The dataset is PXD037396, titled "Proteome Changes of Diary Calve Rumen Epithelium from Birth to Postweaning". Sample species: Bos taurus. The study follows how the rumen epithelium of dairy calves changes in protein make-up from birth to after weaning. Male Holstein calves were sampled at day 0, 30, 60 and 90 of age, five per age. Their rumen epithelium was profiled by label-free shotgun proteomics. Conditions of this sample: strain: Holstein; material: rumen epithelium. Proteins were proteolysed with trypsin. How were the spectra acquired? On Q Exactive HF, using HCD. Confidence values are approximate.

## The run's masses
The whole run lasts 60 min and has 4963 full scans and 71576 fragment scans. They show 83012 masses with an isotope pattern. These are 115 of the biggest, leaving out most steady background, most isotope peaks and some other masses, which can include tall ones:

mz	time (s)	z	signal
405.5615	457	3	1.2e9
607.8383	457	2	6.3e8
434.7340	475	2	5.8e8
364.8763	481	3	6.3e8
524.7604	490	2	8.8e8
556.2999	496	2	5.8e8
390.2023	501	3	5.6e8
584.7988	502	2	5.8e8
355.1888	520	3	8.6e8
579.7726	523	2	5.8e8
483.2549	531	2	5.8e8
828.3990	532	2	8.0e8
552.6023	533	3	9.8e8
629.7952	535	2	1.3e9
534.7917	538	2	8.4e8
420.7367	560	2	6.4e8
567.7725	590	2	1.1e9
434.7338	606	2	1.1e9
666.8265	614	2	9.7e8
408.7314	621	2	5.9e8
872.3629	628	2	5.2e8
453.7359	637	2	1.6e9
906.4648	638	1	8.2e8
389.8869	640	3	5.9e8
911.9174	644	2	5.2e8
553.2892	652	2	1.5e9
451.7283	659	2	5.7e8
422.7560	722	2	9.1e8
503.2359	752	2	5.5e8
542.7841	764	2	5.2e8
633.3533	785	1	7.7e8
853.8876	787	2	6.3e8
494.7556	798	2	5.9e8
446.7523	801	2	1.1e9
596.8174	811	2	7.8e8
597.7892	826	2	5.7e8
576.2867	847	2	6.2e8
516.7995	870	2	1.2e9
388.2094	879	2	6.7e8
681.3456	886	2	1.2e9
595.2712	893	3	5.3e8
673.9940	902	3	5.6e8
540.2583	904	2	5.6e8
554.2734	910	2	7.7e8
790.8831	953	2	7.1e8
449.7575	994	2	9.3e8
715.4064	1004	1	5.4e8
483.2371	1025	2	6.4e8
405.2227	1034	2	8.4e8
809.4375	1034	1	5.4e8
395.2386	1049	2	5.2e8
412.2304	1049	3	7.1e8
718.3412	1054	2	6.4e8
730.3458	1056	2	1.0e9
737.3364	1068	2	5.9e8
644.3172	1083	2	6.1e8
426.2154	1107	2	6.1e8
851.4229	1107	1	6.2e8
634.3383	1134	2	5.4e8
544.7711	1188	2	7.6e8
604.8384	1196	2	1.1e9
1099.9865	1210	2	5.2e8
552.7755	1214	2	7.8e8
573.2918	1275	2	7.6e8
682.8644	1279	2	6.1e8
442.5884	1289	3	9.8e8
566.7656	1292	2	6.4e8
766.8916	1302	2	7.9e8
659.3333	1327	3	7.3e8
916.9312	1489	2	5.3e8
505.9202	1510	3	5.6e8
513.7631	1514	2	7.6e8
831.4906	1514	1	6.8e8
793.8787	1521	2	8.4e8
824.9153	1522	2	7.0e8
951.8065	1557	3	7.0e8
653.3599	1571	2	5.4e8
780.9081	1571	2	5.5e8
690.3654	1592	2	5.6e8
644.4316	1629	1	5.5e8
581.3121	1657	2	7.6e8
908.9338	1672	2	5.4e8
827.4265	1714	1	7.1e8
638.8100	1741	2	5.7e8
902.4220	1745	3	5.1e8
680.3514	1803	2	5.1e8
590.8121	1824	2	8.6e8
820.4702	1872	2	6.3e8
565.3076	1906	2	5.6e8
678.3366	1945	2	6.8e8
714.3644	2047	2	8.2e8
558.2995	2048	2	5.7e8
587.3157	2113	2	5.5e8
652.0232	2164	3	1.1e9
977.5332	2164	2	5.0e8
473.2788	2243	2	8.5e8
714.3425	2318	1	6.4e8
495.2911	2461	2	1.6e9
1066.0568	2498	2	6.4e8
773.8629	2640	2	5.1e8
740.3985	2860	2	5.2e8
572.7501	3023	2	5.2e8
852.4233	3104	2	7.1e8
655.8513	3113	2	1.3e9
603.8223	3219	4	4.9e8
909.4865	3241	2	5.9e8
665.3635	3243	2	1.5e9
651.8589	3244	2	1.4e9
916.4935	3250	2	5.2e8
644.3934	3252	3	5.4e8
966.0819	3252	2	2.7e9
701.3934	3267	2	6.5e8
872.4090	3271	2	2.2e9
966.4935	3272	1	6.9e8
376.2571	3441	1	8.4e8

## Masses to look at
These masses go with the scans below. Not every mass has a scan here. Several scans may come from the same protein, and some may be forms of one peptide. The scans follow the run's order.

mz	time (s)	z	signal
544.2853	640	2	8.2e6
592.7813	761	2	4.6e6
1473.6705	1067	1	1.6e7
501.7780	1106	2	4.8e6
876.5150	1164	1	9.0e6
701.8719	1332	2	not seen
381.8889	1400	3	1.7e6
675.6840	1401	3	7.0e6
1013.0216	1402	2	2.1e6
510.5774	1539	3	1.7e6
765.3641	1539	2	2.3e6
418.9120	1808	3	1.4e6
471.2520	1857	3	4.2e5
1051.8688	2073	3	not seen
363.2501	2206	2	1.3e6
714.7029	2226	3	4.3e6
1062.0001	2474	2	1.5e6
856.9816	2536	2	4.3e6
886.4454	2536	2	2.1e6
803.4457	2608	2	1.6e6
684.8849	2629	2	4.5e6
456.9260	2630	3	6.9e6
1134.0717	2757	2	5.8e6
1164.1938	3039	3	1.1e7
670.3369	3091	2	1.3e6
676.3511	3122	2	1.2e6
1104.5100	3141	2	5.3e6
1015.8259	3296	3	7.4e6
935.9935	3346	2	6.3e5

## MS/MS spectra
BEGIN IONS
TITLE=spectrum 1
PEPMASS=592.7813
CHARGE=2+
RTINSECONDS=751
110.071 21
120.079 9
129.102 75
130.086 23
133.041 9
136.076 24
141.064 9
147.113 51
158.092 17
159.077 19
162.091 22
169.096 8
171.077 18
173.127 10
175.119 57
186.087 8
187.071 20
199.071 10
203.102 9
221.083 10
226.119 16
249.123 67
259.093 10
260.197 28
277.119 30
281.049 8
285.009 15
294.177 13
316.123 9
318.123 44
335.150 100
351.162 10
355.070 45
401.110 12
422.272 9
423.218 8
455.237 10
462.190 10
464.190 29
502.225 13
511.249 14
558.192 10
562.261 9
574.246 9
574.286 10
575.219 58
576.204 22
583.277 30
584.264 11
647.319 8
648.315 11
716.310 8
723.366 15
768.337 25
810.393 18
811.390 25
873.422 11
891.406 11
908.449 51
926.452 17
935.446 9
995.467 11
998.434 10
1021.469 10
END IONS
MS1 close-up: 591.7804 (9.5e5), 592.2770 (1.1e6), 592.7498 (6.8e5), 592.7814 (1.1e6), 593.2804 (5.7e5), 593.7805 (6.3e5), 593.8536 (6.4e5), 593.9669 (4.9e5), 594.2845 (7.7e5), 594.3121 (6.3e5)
Explained peaks: {"Imm-F": 120.079, "y1-H2O": 129.102, "y1-NH3": 130.086, "Imm-Y": 136.076, "y1": 147.113, "a1": 162.091, "a2": 249.123, "b2": 277.119, "y2": 294.177, "b3-H2O": 316.123, "y3": 422.272, "b4": 462.190, "precursor-NH3(2+)": 584.264, "y6": 723.366, "y8-NH3": 891.406, "y8": 908.449, "y9": 995.467}
Best match: [+26.0157]-YSGQEGDKFK (medium)
Protein: Protein S100-A2 (S100A2, P10462), if the peptide is right

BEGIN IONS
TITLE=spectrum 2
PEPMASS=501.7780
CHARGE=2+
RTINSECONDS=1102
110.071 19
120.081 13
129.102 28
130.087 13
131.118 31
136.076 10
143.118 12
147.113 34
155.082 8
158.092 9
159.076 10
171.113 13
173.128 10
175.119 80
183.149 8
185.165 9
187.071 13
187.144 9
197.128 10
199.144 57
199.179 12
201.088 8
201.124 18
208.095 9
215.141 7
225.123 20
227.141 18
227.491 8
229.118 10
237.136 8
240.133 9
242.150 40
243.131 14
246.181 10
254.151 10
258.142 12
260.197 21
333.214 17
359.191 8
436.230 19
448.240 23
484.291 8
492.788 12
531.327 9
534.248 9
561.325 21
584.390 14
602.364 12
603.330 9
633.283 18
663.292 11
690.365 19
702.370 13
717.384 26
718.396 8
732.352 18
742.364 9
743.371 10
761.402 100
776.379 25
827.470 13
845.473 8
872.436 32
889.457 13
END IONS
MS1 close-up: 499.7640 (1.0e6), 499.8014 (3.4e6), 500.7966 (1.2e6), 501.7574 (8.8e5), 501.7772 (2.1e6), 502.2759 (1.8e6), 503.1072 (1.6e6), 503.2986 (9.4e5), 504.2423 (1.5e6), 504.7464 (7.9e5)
Explained peaks: {"y1-H2O": 129.102, "y1-NH3": 130.087, "y1": 147.113, "b2-NH3": 225.123, "b2": 242.150, "y2": 246.181, "y3": 333.214, "y8-H2O(2+)": 436.230, "y4": 448.240, "y5": 561.325, "y6": 690.365, "y7": 761.402, "y8-NH3": 872.436, "y8": 889.457}
Best match: LQAEIDSVK (high)
Protein: Keratin, type II cytoskeletal 7 (KRT7, Q29S21) (or a close relative)

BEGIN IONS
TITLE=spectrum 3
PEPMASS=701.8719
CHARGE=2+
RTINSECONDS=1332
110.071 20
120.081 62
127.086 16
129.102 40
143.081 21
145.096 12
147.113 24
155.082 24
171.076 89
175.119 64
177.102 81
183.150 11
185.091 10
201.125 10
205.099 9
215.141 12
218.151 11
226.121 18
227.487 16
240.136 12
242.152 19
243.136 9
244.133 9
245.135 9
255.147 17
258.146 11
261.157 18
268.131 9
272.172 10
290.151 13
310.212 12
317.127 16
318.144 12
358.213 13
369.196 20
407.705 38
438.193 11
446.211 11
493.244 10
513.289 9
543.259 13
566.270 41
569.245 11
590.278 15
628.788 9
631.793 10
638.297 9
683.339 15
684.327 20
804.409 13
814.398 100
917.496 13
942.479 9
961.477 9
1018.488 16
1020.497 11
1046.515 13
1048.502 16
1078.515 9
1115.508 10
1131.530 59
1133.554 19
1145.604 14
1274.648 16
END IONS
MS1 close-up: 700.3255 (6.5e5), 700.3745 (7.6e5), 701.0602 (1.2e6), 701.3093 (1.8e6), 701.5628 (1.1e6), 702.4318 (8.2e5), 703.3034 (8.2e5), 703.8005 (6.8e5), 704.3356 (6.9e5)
Explained peaks: {"y1-H2O": 129.102, "y1": 147.113, "y2-NH3": 201.125, "y2": 218.151, "b2-H2O": 240.136, "b2": 258.146, "y6": 590.278, "y8": 804.409, "y9": 917.496, "y11": 1145.604, "y12": 1274.648}
Best match: KEVELTLAGDEAK (fairly high)
Protein: A-kinase anchoring protein 1 (AKAP1, E1BMU6)

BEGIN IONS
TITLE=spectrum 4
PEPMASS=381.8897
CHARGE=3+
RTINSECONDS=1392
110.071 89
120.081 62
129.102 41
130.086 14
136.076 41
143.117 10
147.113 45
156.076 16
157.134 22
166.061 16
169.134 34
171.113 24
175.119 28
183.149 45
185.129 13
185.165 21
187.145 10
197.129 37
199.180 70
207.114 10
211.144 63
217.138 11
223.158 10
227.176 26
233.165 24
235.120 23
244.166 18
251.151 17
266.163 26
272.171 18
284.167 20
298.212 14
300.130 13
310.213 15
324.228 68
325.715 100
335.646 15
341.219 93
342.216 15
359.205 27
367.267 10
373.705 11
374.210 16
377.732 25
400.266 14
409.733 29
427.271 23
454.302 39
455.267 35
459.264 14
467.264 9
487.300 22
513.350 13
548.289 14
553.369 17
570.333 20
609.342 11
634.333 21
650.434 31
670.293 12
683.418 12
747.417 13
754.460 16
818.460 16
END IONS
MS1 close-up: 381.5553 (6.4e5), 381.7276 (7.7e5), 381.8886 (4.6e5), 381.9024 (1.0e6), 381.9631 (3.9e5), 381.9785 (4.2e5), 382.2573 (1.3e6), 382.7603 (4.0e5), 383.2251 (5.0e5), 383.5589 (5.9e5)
Explained peaks: {"y1-H2O": 129.102, "y1-NH3": 130.086, "y1": 147.113, "a2": 199.180, "b2": 227.176, "y2": 244.166, "y4(2+)": 272.171, "b3": 341.219, "b4": 454.302}
Best match: LLNLM[+15.9949]WLPK (very low); or PIPHTTRPPK (very low)
The evidence is split between these peptides.

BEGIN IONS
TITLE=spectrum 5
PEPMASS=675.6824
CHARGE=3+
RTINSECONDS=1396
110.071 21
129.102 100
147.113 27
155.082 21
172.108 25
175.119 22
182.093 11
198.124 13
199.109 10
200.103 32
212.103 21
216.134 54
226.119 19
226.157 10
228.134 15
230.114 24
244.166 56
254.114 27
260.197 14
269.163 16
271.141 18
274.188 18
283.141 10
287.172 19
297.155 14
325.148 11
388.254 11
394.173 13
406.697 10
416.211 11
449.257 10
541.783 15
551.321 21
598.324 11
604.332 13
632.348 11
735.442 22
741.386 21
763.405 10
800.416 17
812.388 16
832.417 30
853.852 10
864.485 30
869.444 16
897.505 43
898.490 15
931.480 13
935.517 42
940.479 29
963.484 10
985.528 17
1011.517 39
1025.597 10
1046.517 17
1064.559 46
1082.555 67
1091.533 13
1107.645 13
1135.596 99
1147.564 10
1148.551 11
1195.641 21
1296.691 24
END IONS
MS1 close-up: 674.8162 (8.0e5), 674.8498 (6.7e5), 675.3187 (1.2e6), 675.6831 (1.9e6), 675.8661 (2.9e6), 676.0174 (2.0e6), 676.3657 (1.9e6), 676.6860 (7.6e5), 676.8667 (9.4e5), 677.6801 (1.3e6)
Explained peaks: {"Imm-H": 110.071, "y1-H2O": 129.102, "y1": 147.113, "a2": 172.108, "b2-H2O": 182.093, "b2": 200.103, "int AAS-H2O": 212.103, "int AAS": 230.114, "y2": 244.166, "b3-NH3": 254.114, "b3": 271.141, "b4-NH3": 325.148, "y11(2+)": 541.783, "y12(2+)": 598.324, "y6": 604.332, "y7": 741.386, "y15(2+)": 763.405, "b9-H2O": 812.388, "y8": 869.444, "y9": 940.479, "y10": 1011.517, "y11-H2O": 1064.559, "y11": 1082.555, "y12": 1195.641, "y13": 1296.691}
Best match: QAAASATQTIAAAQHATSTPK (high)
Protein: Talin 1 (TLN1, A0A3Q1MLQ7)
Probably co-isolated: SKAEAEALYQIK, 2+, precursor 675.87. Ions: b2 216.134, y2 260.197, b3 287.172, y3 388.254, b4 416.211, y4 551.321, y6 735.442, b8 800.416, y7 864.485, y8 935.517, b10 1091.533, y10 1135.596

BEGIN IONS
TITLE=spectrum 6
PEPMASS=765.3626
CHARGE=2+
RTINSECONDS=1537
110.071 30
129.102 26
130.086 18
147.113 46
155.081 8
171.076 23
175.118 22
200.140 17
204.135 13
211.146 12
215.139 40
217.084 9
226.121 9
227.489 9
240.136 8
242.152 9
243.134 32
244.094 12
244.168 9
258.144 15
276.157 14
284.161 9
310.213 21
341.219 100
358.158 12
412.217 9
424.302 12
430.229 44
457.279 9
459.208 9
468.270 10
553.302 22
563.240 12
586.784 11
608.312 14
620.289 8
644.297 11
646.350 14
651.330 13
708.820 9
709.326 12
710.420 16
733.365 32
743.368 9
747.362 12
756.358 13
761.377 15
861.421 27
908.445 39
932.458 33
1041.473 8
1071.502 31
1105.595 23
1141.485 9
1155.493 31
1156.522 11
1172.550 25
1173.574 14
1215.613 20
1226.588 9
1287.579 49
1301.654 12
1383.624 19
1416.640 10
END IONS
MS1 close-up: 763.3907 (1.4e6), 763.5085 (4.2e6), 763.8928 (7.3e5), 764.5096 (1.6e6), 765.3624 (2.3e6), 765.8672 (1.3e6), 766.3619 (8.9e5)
Explained peaks: {"y1-H2O": 129.102, "y1-NH3": 130.086, "y1": 147.113, "a2": 215.139, "b2": 243.134, "y2-H2O": 258.144, "y2": 276.157, "b3": 358.158, "b4": 459.208, "y9(2+)": 586.784, "y10(2+)": 644.297, "y5": 646.350, "y11(2+)": 708.820, "y11(2+) isotope": 709.326, "y6-H2O": 743.368, "precursor-H2O(2+)": 756.358, "y6": 761.377, "y7": 908.445, "y8": 1071.502, "b9": 1155.493, "y9": 1172.550, "y10": 1287.579, "b11": 1383.624, "y11": 1416.640}
Best match: LEDTYFDRDVEK (high)
Protein: Hydroxymethylglutaryl-CoA synthase (HMGCS1, F6RJG0)

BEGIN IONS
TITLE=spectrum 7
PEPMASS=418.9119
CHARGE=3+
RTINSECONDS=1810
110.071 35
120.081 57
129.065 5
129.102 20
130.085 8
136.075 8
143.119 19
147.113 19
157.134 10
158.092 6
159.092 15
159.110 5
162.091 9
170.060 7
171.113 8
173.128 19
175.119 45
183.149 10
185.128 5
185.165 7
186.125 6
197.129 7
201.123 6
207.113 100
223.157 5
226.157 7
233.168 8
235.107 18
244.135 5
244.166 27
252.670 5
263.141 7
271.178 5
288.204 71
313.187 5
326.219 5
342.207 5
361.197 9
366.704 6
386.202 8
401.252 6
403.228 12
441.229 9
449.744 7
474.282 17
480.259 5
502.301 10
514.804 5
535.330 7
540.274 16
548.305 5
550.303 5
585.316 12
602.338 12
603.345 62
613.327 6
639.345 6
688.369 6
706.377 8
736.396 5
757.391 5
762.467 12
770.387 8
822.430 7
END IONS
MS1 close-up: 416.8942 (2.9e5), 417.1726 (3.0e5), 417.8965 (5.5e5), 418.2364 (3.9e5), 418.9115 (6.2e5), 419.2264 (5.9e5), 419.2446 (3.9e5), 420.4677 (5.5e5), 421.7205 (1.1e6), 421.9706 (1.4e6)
Explained peaks: {"Imm-H": 110.071, "Imm-F": 120.081, "y1-H2O": 129.102, "y1-NH3": 130.085, "y1": 147.113, "b2": 186.125, "y2-H2O": 226.157, "y2": 244.166, "b8-NH3(2+)": 441.229, "b8(2+)": 449.744, "y6-H2O": 688.369, "y6": 706.377}
Best match: KGLLHSFDLPK (high)
Protein: Eukaryotic translation initiation factor 2A (EIF2A, A0AAA9SB04)
Probably co-isolated: AGKEPGLQIWR, 3+, precursor 418.90. Ions: b2 129.065, y1 175.119, y2 361.197, b4 386.202, y3 474.282, b6 540.274, y4 602.338

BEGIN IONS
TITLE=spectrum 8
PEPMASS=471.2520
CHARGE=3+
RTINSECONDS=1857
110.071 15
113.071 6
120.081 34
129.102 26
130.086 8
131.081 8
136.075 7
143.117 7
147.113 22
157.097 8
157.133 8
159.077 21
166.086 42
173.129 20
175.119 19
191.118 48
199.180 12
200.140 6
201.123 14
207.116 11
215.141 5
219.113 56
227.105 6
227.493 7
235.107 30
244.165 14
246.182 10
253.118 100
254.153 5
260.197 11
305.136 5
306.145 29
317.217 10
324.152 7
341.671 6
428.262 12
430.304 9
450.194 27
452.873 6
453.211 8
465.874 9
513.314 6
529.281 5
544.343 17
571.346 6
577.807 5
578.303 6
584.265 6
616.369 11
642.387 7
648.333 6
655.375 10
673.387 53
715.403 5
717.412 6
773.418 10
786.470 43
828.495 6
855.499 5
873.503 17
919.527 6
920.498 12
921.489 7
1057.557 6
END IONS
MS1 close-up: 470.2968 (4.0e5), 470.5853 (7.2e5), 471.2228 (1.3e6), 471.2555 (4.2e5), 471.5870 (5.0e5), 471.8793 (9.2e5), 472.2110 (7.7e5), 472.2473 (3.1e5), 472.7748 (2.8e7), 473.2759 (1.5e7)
Explained peaks: {"Imm-H": 110.071, "Imm-F": 120.081, "a2": 129.102, "y1-NH3": 130.086, "y1": 147.113, "b2": 157.097, "y3(2+)": 173.129, "y2": 246.182, "y9(2+)": 529.281, "y5": 571.346, "y10(2+)": 577.807, "y10(2+) isotope": 578.303, "int PHFMA": 584.265, "y6": 642.387, "y12-NH3(2+)": 648.333, "y7": 773.418, "y8": 920.498, "y9": 1057.557}
Best match: VGTPHFMAPEVVK (high)
Protein: Peripheral plasma membrane protein CASK (CASK, A0AAA9TVT5)

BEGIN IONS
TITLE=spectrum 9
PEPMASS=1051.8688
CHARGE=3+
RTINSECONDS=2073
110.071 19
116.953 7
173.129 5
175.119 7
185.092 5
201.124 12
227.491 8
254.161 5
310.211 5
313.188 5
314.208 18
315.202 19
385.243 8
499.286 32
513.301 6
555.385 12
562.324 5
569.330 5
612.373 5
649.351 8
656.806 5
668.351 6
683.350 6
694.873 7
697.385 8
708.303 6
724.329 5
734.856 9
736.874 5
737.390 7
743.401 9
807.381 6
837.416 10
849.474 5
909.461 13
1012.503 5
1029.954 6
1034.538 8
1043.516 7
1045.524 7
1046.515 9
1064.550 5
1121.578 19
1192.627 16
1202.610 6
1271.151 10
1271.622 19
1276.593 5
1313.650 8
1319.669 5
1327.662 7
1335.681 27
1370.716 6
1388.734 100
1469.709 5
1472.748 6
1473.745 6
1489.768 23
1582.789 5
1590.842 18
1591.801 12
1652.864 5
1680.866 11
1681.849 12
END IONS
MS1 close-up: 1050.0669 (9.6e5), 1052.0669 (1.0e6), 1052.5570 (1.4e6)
Explained peaks: {"Imm-H": 110.071, "y2-NH3": 201.124, "b2": 254.161, "y3": 315.202, "y5": 499.286, "y6": 612.373, "b12(2+)": 656.806, "y13(2+)": 668.351, "b6": 683.350, "b14(2+)": 734.856, "y14(2+)": 736.874, "b17(2+)": 909.461, "b9": 1012.503, "b20-NH3(2+)": 1043.516, "precursor-H2O(3+)": 1045.524, "b23(2+)": 1202.610, "b25(2+)": 1327.662, "y13": 1335.681, "y14": 1472.748, "y14 isotope": 1473.745, "y29-H2O(2+)": 1489.768, "a16": 1652.864, "b16": 1680.866}
Best match: RPSLNDDTLNEGVGLVHPSTTAEHIPSPAK selected as M+1 (fairly high)
Protein: Hydroxymethylglutaryl-CoA synthase (HMGCS1, F6RJG0)

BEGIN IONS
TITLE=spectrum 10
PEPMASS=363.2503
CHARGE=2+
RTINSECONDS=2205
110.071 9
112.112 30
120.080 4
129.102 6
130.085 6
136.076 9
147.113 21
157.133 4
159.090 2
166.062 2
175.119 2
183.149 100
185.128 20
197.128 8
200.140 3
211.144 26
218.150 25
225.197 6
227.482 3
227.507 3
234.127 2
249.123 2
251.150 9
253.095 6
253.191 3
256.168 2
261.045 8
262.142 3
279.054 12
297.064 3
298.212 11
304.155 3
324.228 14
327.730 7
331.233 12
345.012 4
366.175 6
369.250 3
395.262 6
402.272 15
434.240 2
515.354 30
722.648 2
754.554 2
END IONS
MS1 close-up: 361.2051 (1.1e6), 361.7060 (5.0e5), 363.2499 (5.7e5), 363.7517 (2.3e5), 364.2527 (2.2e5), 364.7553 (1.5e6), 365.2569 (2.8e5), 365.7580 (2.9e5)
Explained peaks: {"y1-H2O": 129.102, "y1-NH3": 130.085, "y1": 147.113, "int LA-CO": 157.133, "a2": 183.149, "int LA": 185.128, "y2-H2O": 200.140, "b2": 211.144, "y2": 218.150, "int LAL": 298.212, "b3": 324.228, "y3": 331.233, "int LALA": 369.250, "b4": 395.262, "y4": 402.272, "y5": 515.354}
Best match: LPLALAK (fairly high); or PLAILAK (very low)
The evidence is split between these peptides.
Protein: Semaphorin-4F (SEMA4F, E1BF41)

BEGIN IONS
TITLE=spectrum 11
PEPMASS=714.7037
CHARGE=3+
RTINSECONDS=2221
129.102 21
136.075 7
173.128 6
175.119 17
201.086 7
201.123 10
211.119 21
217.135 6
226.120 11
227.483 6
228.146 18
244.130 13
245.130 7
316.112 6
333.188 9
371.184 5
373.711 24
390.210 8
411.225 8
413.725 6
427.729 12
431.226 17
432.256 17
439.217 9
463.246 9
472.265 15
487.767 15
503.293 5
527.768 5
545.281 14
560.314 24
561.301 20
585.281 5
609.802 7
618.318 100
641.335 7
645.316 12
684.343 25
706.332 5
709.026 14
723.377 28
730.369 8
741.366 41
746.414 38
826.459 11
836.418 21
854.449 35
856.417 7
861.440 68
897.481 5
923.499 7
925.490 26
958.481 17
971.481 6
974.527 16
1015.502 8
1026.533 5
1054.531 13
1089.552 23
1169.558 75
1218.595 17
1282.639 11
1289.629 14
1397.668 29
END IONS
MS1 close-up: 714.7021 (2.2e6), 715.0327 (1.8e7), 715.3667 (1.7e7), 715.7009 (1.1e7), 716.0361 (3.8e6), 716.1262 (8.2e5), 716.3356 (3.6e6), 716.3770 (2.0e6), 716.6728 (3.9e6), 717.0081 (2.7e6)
Explained peaks: {"Imm-Y": 136.075, "a2": 173.128, "y1": 175.119, "b2": 201.123, "y3": 333.188, "y4": 390.210, "y5": 503.293, "y6": 560.314, "precursor-NH3(3+)": 709.026, "y7": 723.377, "y9": 923.499}
Best match: LSSVRPGGFGSSSSLYGLGASR (fairly high)
Protein: Keratin, type II cytoskeletal 7 (KRT7, Q29S21) (or a close relative)

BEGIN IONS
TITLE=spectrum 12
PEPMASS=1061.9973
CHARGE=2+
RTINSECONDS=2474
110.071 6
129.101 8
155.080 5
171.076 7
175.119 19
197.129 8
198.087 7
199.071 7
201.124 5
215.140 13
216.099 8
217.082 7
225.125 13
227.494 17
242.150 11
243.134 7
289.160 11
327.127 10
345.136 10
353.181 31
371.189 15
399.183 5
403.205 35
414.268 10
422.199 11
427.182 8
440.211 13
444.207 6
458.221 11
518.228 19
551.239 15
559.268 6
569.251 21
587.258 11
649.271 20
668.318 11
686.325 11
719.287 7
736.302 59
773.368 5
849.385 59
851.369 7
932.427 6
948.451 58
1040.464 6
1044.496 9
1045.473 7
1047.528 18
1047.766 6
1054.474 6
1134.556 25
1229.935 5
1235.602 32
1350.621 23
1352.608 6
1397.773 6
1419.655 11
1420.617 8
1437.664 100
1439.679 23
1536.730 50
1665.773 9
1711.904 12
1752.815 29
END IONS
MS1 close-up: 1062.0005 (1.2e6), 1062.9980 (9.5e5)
Explained peaks: {"y1": 175.119, "int QS-H2O": 198.087, "int SE-H2O": 199.071, "int LS": 201.124, "a2": 215.140, "int QS": 216.099, "int SE": 217.082, "b2-H2O": 225.125, "int LQ": 242.150, "b2": 243.134, "y2": 289.160, "b3-H2O": 353.181, "b3": 371.189, "y3": 403.205, "b4-H2O": 440.211, "int QSEV": 444.207, "b4": 458.221, "y4": 518.228, "y10-NH3(2+)": 559.268, "b5-H2O": 569.251, "b5": 587.258, "y5": 649.271, "b6-H2O": 668.318, "b6": 686.325, "y6-NH3": 719.287, "y6": 736.302, "b7": 773.368, "y7": 849.385, "y17-NH3(2+)": 932.427, "y8": 948.451, "y9": 1047.528, "y10": 1134.556, "y11": 1235.602, "y12": 1350.621, "y13-H2O": 1419.655, "y13-NH3": 1420.617, "y13": 1437.664, "y14": 1536.730, "y15": 1665.773, "y16": 1752.815}
Best match: ELQSEVSDTSVVLSMDNNR (high)
Protein: Keratin, type II cytoskeletal 7 (KRT7, Q29S21) (or a close relative)

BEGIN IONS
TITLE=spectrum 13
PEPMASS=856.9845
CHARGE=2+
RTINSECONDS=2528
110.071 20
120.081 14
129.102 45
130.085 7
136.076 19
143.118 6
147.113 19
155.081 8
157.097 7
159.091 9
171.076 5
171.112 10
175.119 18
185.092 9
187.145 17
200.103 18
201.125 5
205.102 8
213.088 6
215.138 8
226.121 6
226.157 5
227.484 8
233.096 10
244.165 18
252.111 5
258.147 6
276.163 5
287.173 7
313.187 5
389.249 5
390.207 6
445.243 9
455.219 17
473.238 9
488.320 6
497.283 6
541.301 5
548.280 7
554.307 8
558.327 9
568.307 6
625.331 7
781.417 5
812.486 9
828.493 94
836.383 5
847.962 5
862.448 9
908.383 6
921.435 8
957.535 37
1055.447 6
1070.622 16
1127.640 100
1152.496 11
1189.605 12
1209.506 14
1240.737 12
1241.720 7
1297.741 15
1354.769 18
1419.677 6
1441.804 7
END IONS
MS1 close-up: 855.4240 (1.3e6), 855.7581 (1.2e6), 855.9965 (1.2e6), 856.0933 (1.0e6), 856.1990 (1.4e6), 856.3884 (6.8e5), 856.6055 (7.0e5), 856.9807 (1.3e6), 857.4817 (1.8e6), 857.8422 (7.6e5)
Explained peaks: {"a2": 143.118, "int PG": 155.081, "b2": 171.112, "y1": 175.119, "int IT-CO": 187.145, "int IT": 215.138, "a3": 244.165, "y2": 276.163, "y3": 389.249, "a6": 445.243, "b6-H2O": 455.219, "b6": 473.238, "y4": 488.320, "b7-H2O": 568.307, "b8-H2O": 625.331, "y8": 828.493, "precursor-H2O(2+)": 847.962, "y9": 957.535, "y10": 1070.622, "y11": 1127.640, "y12": 1240.737, "y13": 1297.741, "y14": 1354.769, "y15": 1441.804}
Best match: IGTSGGIGLEPGSVVITR (high)
Protein: Uridine phosphorylase (UPP1, A5PJH9)

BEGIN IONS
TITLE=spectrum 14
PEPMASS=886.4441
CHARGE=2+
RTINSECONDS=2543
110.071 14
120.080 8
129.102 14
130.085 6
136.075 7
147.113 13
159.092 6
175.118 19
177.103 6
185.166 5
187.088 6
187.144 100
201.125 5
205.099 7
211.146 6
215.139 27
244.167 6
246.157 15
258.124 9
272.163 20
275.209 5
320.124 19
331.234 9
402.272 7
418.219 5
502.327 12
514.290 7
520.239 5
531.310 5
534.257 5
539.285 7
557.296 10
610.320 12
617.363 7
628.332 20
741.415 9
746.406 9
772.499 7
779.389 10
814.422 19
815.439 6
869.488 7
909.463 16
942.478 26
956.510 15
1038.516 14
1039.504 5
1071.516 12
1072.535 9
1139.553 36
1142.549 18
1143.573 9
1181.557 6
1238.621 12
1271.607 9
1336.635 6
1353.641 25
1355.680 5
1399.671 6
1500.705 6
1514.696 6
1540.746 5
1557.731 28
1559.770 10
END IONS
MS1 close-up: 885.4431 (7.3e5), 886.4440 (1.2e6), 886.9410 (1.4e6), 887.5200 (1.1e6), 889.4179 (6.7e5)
Explained peaks: {"Imm-F": 120.080, "y1-H2O": 129.102, "y1-NH3": 130.085, "Imm-Y": 136.075, "y1": 147.113, "int GF-CO": 177.103, "a2": 187.144, "int VT": 201.125, "int GF": 205.099, "b2": 215.139, "a3": 244.167, "b3": 272.163, "y2": 275.209, "int GFD": 320.124, "y4": 502.327, "b5": 534.257, "y5": 617.363, "y6": 746.406, "y13(2+)": 779.389, "y7": 909.463, "y8": 1038.516, "y9": 1139.553, "y10": 1238.621, "y11-NH3": 1336.635, "y11": 1353.641, "y12": 1500.705, "y13-NH3": 1540.746, "y13": 1557.731}
Best match: TIGFDVTEYEDNLKK (medium)

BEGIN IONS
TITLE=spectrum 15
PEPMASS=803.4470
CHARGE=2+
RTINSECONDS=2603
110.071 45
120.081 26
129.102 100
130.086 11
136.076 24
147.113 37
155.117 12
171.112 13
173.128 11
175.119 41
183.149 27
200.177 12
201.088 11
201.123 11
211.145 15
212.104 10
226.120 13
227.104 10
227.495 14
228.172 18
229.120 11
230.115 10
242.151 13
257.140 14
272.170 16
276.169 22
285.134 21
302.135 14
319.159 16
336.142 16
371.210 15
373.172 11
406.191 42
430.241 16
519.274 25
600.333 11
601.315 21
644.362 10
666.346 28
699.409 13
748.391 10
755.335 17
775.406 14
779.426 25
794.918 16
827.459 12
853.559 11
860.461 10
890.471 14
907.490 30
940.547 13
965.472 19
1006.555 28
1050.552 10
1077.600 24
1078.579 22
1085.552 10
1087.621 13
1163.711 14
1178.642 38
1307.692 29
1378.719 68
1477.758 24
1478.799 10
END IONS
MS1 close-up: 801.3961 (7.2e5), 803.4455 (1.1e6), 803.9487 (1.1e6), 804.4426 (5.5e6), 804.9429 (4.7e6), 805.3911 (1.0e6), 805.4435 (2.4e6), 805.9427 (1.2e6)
Explained peaks: {"Imm-F": 120.081, "y1-H2O": 129.102, "y1-NH3": 130.086, "y1": 147.113, "int VA": 171.112, "int IS-CO": 173.128, "a2": 200.177, "int AE": 201.088, "int IS": 201.123, "b2-NH3": 211.145, "b2": 228.172, "int QL": 242.151, "y3-NH3": 302.135, "y3": 319.159, "int AETA": 373.172, "y4": 406.191, "y5": 519.274, "b6": 600.333, "b12(2+)": 644.362, "y6": 666.346, "b7": 699.409, "y7": 779.426, "precursor-NH3(2+)": 794.918, "b8": 827.459, "y8-NH3": 890.471, "y8": 907.490, "b9": 940.547, "y9": 1006.555, "y10": 1077.600, "b10": 1087.621, "y11": 1178.642, "y12": 1307.692, "y13": 1378.719}
Best match: KVAETAVQLFISGDK (high)
Protein: Eukaryotic peptide chain release factor subunit 1 (ETF1, Q0VCX5)

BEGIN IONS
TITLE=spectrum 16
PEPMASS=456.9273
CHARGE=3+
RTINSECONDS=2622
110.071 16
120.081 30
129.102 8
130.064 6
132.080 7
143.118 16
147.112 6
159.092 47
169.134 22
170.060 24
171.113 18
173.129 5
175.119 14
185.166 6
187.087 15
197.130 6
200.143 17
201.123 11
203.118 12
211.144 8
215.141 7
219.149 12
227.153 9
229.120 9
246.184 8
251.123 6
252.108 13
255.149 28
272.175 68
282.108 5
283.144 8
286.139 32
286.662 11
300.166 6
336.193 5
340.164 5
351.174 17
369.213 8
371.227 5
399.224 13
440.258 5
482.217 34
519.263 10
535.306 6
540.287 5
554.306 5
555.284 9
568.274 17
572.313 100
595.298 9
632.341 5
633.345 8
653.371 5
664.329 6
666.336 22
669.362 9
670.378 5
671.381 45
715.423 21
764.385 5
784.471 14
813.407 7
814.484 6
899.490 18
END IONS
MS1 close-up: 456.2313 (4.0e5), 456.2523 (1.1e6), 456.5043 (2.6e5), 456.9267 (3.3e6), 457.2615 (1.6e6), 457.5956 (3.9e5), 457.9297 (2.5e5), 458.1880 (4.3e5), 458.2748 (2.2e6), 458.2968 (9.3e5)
Explained peaks: {"int IG-CO": 143.118, "Imm-W": 159.092, "int IG": 171.113, "y1": 175.119, "int LD-CO": 201.123, "int LD": 229.120, "y2-NH3": 255.149, "y2": 272.175, "int GLD": 286.139, "y5(2+)": 286.662, "b2": 300.166, "y6(2+)": 336.193, "int IGLD": 399.224, "y4-NH3": 440.258, "y10(2+)": 535.306, "b10-H2O(2+)": 540.287, "y5-NH3": 555.284, "y5": 572.313, "y6": 671.381, "y7": 784.471, "y8": 899.490}
Best match: WIGLDLVN[+0.9840]GKPR (fairly high)
Protein: T-complex protein 1 subunit alpha (TCP1, Q32L40)

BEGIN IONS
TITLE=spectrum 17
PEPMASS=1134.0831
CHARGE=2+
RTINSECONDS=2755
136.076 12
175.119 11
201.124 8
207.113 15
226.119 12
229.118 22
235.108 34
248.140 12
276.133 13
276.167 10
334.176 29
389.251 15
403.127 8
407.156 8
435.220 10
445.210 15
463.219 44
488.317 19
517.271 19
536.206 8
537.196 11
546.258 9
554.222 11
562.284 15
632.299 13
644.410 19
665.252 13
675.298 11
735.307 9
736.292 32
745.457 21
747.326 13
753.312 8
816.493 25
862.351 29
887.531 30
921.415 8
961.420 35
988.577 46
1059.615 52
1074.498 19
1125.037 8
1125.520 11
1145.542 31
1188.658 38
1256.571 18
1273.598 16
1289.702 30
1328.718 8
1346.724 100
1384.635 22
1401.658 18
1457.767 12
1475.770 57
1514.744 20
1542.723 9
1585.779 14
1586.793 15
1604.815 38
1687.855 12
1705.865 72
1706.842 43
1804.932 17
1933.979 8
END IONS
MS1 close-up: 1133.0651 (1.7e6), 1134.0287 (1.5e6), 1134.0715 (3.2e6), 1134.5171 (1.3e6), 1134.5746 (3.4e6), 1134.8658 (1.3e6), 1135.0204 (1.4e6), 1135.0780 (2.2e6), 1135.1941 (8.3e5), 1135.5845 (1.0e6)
Explained peaks: {"y1": 175.119, "int VT": 201.124, "a2": 207.113, "int VE": 229.118, "b2": 235.108, "y2": 276.167, "b3": 334.176, "y3": 389.251, "b4-H2O": 445.210, "b4": 463.219, "y4": 488.317, "b5": 562.284, "y6": 644.410, "y7": 745.457, "y8": 816.493, "y9": 887.531, "b8": 921.415, "y10": 988.577, "y11": 1059.615, "y12": 1188.658, "y13": 1289.702, "y14-H2O": 1328.718, "y14": 1346.724, "y15-H2O": 1457.767, "y15": 1475.770, "y16-H2O": 1586.793, "y16": 1604.815, "y17-H2O": 1687.855, "y17": 1705.865, "y18": 1804.932, "y19": 1933.979}
Best match: SFVEVTEEGTEATAATGVVITR (fairly high)
Protein: LOC511106 protein (LOC511106, A8E4Q3)
Probably co-isolated: QFYDQALQQAIVDDDANNAK, 2+, precursor 1134.03. Ions: b2 276.133, y5 517.271, b4 554.222, y6 632.299, y7 747.326, y8 862.351, y9 961.420, y11 1145.542, y12 1273.598, y13 1401.658, y14 1514.744, y15 1585.779

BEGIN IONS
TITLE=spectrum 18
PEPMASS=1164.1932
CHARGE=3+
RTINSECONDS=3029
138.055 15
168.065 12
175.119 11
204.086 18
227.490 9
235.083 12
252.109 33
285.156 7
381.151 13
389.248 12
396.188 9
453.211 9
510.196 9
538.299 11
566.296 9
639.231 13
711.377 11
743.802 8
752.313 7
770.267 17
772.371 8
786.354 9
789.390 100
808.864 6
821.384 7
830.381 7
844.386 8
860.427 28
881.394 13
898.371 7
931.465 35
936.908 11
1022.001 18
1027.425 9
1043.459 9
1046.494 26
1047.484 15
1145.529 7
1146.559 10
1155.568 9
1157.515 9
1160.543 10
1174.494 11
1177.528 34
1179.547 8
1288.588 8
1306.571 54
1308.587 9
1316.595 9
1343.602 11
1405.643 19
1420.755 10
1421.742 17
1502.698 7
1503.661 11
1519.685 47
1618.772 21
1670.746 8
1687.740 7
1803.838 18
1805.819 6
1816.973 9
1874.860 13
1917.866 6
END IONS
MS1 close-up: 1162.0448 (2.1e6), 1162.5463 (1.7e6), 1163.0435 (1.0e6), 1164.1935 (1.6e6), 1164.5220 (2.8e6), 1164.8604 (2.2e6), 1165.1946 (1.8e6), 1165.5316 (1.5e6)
Explained peaks: none made
Best match: no peptide assigned

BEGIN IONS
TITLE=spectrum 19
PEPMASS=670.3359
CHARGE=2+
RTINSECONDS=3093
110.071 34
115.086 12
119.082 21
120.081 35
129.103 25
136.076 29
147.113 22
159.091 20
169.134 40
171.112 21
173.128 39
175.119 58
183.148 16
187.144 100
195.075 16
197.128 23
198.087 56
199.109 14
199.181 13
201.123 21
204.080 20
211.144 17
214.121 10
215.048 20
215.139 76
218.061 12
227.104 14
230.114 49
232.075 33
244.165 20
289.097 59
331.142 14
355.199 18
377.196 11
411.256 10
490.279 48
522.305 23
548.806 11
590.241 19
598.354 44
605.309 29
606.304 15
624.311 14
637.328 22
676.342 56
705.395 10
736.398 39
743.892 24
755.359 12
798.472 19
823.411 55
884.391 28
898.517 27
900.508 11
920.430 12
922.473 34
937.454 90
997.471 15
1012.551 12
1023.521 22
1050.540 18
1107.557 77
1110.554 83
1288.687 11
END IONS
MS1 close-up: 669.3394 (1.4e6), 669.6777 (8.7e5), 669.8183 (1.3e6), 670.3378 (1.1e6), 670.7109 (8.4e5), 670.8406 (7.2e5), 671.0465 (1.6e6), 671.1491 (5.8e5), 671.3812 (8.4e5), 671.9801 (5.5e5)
Explained peaks: {"Imm-F": 120.081, "Imm-W": 159.091, "y1": 175.119, "b2": 230.114, "y4": 522.305, "y5": 637.328, "y6": 736.398, "y7": 922.473, "y8": 1023.521, "y9": 1110.554}
Best match: TQSTWVDSFLR (high)
Protein: E3 UFM1-protein ligase 1 (UFL1, A1A4I9)

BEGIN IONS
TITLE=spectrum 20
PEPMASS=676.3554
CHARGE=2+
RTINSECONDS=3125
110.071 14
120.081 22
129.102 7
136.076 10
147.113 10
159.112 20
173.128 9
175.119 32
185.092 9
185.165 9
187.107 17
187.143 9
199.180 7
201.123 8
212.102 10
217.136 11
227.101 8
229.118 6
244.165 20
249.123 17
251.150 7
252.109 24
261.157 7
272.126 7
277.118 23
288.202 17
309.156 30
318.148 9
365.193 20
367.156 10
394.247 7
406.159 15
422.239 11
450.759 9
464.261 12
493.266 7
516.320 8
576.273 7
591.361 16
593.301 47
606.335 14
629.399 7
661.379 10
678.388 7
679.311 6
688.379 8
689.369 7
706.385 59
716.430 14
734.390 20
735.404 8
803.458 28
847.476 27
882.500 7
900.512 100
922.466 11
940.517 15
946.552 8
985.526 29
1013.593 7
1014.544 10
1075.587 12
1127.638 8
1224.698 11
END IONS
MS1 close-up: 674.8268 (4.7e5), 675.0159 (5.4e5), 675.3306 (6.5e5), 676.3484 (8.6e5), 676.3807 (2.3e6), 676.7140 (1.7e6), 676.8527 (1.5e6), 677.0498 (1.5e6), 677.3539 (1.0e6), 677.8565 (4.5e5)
Explained peaks: {"Imm-F": 120.081, "y1": 175.119, "a2": 249.123, "b2": 277.118, "b3": 406.159, "y5": 606.335, "y6": 734.390, "y7": 847.476, "y8": 946.552, "y9": 1075.587}
Best match: FEEVLQAVFNR (high)
Protein: Unconventional myosin-Id (MYO1D, Q17R14)
Probably co-isolated: NHLVEIPPNLPSSLVELR, 3+, precursor 676.38. Ions: b2 252.109, y2 288.202, b3 365.193, b4 464.261, b5 593.301, y5 629.399, b6 706.385, y6 716.430, y7 803.458, y8 900.512, y9 1013.593, y10 1127.638, y11 1224.698

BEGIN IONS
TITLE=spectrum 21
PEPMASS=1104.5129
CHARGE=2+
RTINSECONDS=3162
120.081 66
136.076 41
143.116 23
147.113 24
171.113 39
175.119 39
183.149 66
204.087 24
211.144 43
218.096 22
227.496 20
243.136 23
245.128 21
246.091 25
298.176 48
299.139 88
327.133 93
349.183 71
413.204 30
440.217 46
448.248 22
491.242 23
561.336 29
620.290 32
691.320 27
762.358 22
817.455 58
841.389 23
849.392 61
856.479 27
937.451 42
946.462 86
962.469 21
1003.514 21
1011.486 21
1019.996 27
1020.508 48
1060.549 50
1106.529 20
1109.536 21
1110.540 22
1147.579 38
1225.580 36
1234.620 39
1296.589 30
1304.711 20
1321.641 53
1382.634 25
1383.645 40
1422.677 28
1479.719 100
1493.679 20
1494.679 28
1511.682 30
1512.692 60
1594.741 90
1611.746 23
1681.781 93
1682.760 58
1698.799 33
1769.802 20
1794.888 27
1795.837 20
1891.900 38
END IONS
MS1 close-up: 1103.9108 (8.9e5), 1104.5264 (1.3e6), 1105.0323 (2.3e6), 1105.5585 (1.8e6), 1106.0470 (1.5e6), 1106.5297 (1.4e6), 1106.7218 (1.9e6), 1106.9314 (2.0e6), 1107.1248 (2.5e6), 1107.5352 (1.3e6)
Explained peaks: {"Imm-F": 120.081, "Imm-Y": 136.076, "y1": 147.113, "a2": 299.139, "b2": 327.133, "b3": 440.217, "y4": 491.242, "y5": 620.290, "y6": 691.320, "y7": 762.358, "y8": 849.392, "y9": 962.469, "y10": 1109.536, "y10 isotope": 1110.540, "y13": 1382.634, "y13 isotope": 1383.645, "y14-H2O": 1493.679, "y14-H2O isotope": 1494.679, "y14": 1511.682}
Best match: YYLASVESADFISAAEESQK (high)
Protein: LOC511106 protein (LOC511106, A8E4Q3)

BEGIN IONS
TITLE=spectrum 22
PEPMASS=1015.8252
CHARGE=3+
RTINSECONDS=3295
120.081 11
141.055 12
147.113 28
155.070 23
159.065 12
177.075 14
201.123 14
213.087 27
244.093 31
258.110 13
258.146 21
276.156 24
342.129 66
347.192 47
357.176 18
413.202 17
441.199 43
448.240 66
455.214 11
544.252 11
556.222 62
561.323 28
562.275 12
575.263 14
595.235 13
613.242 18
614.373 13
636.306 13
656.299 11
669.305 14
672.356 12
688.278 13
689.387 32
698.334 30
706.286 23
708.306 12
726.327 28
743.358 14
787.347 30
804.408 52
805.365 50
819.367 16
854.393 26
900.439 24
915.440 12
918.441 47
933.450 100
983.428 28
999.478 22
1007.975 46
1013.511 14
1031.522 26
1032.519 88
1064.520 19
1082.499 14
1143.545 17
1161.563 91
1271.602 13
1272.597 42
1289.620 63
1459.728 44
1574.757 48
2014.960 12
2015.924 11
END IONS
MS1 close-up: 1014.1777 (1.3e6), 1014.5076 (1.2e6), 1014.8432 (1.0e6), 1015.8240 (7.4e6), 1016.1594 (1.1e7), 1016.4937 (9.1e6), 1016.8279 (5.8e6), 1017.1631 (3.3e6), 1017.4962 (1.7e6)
Explained peaks: {"y1": 147.113, "int LS": 201.123, "int PD": 213.087, "b3": 244.093, "int QE": 258.110, "y2-H2O": 258.146, "y2": 276.156, "int PDE": 342.129, "y3": 347.192, "b4": 357.176, "int PDEV": 441.199, "y4": 448.240, "int LPDE": 455.214, "int PDEVD": 556.222, "y5": 561.323, "int PDEVDG": 613.242, "y11-H2O(2+)": 636.306, "y6-NH3": 672.356, "b7-H2O": 688.278, "y6": 689.387, "b7": 706.286, "b8-H2O": 787.347, "y7": 804.408, "b8": 805.365, "b9-H2O": 900.439, "y8-H2O": 915.440, "b9": 918.441, "y8": 933.450, "y18(2+)": 1007.975, "b10-H2O": 1013.511, "b10": 1031.522, "y9": 1032.519, "y19(2+)": 1064.520, "y10-H2O": 1143.545, "y10": 1161.563, "y11-H2O": 1271.602, "y11-NH3": 1272.597, "y11": 1289.620, "y13": 1459.728, "y14": 1574.757, "y18": 2014.960}
Best match: GGELSMMVLLPDEVDGLQEVEDQLTAEK (high)
Protein: LOC511106 protein (LOC511106, A8E4Q3)

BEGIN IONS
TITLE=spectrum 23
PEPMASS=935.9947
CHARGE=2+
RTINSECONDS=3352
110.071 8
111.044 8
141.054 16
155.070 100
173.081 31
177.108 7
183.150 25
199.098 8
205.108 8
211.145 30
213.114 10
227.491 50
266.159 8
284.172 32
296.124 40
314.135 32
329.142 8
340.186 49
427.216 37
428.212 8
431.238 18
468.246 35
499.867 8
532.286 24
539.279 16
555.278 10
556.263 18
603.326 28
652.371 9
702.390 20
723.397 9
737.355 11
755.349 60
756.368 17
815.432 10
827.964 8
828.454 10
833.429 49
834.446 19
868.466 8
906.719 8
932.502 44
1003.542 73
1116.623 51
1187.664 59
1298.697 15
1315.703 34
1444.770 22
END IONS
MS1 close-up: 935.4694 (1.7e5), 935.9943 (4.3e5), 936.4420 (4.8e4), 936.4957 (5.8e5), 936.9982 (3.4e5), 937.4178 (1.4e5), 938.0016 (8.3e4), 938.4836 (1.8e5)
Explained peaks: {"Imm-H": 110.071, "int PL-CO": 183.150, "int PL": 211.145, "y2-H2O": 266.159, "y2": 284.172, "b3-H2O": 296.124, "b3": 314.135, "int PLE": 340.186, "b4": 427.216, "y3": 431.238, "int PLEQ": 468.246, "y4": 532.286, "int PLEQA": 539.279, "b5": 556.263, "y5": 603.326, "int PLEQAL": 652.371, "y6": 702.390, "b7-H2O": 737.355, "b7": 755.349, "y7-H2O": 815.432, "y15(2+)": 827.964, "y7": 833.429, "y8": 932.502, "y9": 1003.542, "y10": 1116.623, "y11": 1187.664, "y12-NH3": 1298.697, "y12": 1315.703, "y13": 1444.770}
Best match: [+42.0106]-SSPLEQALAVMVATFHK (high)
Protein: Protein S100-A2 (S100A2, P10462)

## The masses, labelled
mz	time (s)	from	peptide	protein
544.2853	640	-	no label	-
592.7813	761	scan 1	[+26.0157]-YSGQEGDKFK (uncertain)	S100A2, if the peptide is right
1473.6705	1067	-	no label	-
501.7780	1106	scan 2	LQAEIDSVK	KRT7 (or a close relative)
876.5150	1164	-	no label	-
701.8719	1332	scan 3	KEVELTLAGDEAK	AKAP1
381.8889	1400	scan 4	LLNLM[+15.9949]WLPK (only a guess)	-
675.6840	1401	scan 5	QAAASATQTIAAAQHATSTPK	TLN1
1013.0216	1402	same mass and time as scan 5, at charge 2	QAAASATQTIAAAQHATSTPK	TLN1
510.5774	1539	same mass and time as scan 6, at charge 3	LEDTYFDRDVEK	HMGCS1
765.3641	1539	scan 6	LEDTYFDRDVEK	HMGCS1
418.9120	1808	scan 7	KGLLHSFDLPK	EIF2A
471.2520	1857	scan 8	VGTPHFMAPEVVK	CASK
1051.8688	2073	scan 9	RPSLNDDTLNEGVGLVHPSTTAEHIPSPAK selected as M+1	HMGCS1
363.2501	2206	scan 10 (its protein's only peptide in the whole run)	LPLALAK	SEMA4F (rests on one peptide)
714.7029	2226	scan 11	LSSVRPGGFGSSSSLYGLGASR	KRT7 (or a close relative)
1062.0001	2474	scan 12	ELQSEVSDTSVVLSMDNNR	KRT7 (or a close relative)
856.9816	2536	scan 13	IGTSGGIGLEPGSVVITR	UPP1
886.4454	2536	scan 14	TIGFDVTEYEDNLKK (uncertain)	-
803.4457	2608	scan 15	KVAETAVQLFISGDK	ETF1
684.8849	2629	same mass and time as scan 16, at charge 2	WIGLDLVN[+0.9840]GKPR	TCP1
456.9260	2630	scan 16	WIGLDLVN[+0.9840]GKPR	TCP1
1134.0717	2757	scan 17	SFVEVTEEGTEATAATGVVITR	LOC511106 protein (A8E4Q3)
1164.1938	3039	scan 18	no label	-
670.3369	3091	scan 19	TQSTWVDSFLR	UFL1
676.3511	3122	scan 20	FEEVLQAVFNR	MYO1D
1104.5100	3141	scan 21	YYLASVESADFISAAEESQK	LOC511106 protein (A8E4Q3)
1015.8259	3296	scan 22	GGELSMMVLLPDEVDGLQEVEDQLTAEK	LOC511106 protein (A8E4Q3)
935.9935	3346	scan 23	[+42.0106]-SSPLEQALAVMVATFHK	S100A2

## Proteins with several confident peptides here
- Scans 2, 11 and 12: 3 peptides of Keratin, type II cytoskeletal 7 (KRT7, Q29S21). These scans cover residues 26-47, 236-254 and 319-327 of its 466 residues.
- Scans 6 and 9: 2 peptides of Hydroxymethylglutaryl-CoA synthase (HMGCS1, F6RJG0). These scans cover residues 357-368 and 520-549 of its 571 residues.
- Scans 17, 21 and 22: 3 peptides of LOC511106 protein (LOC511106, A8E4Q3). These scans cover residues 126-145, 237-264 and 332-353 of its 389 residues.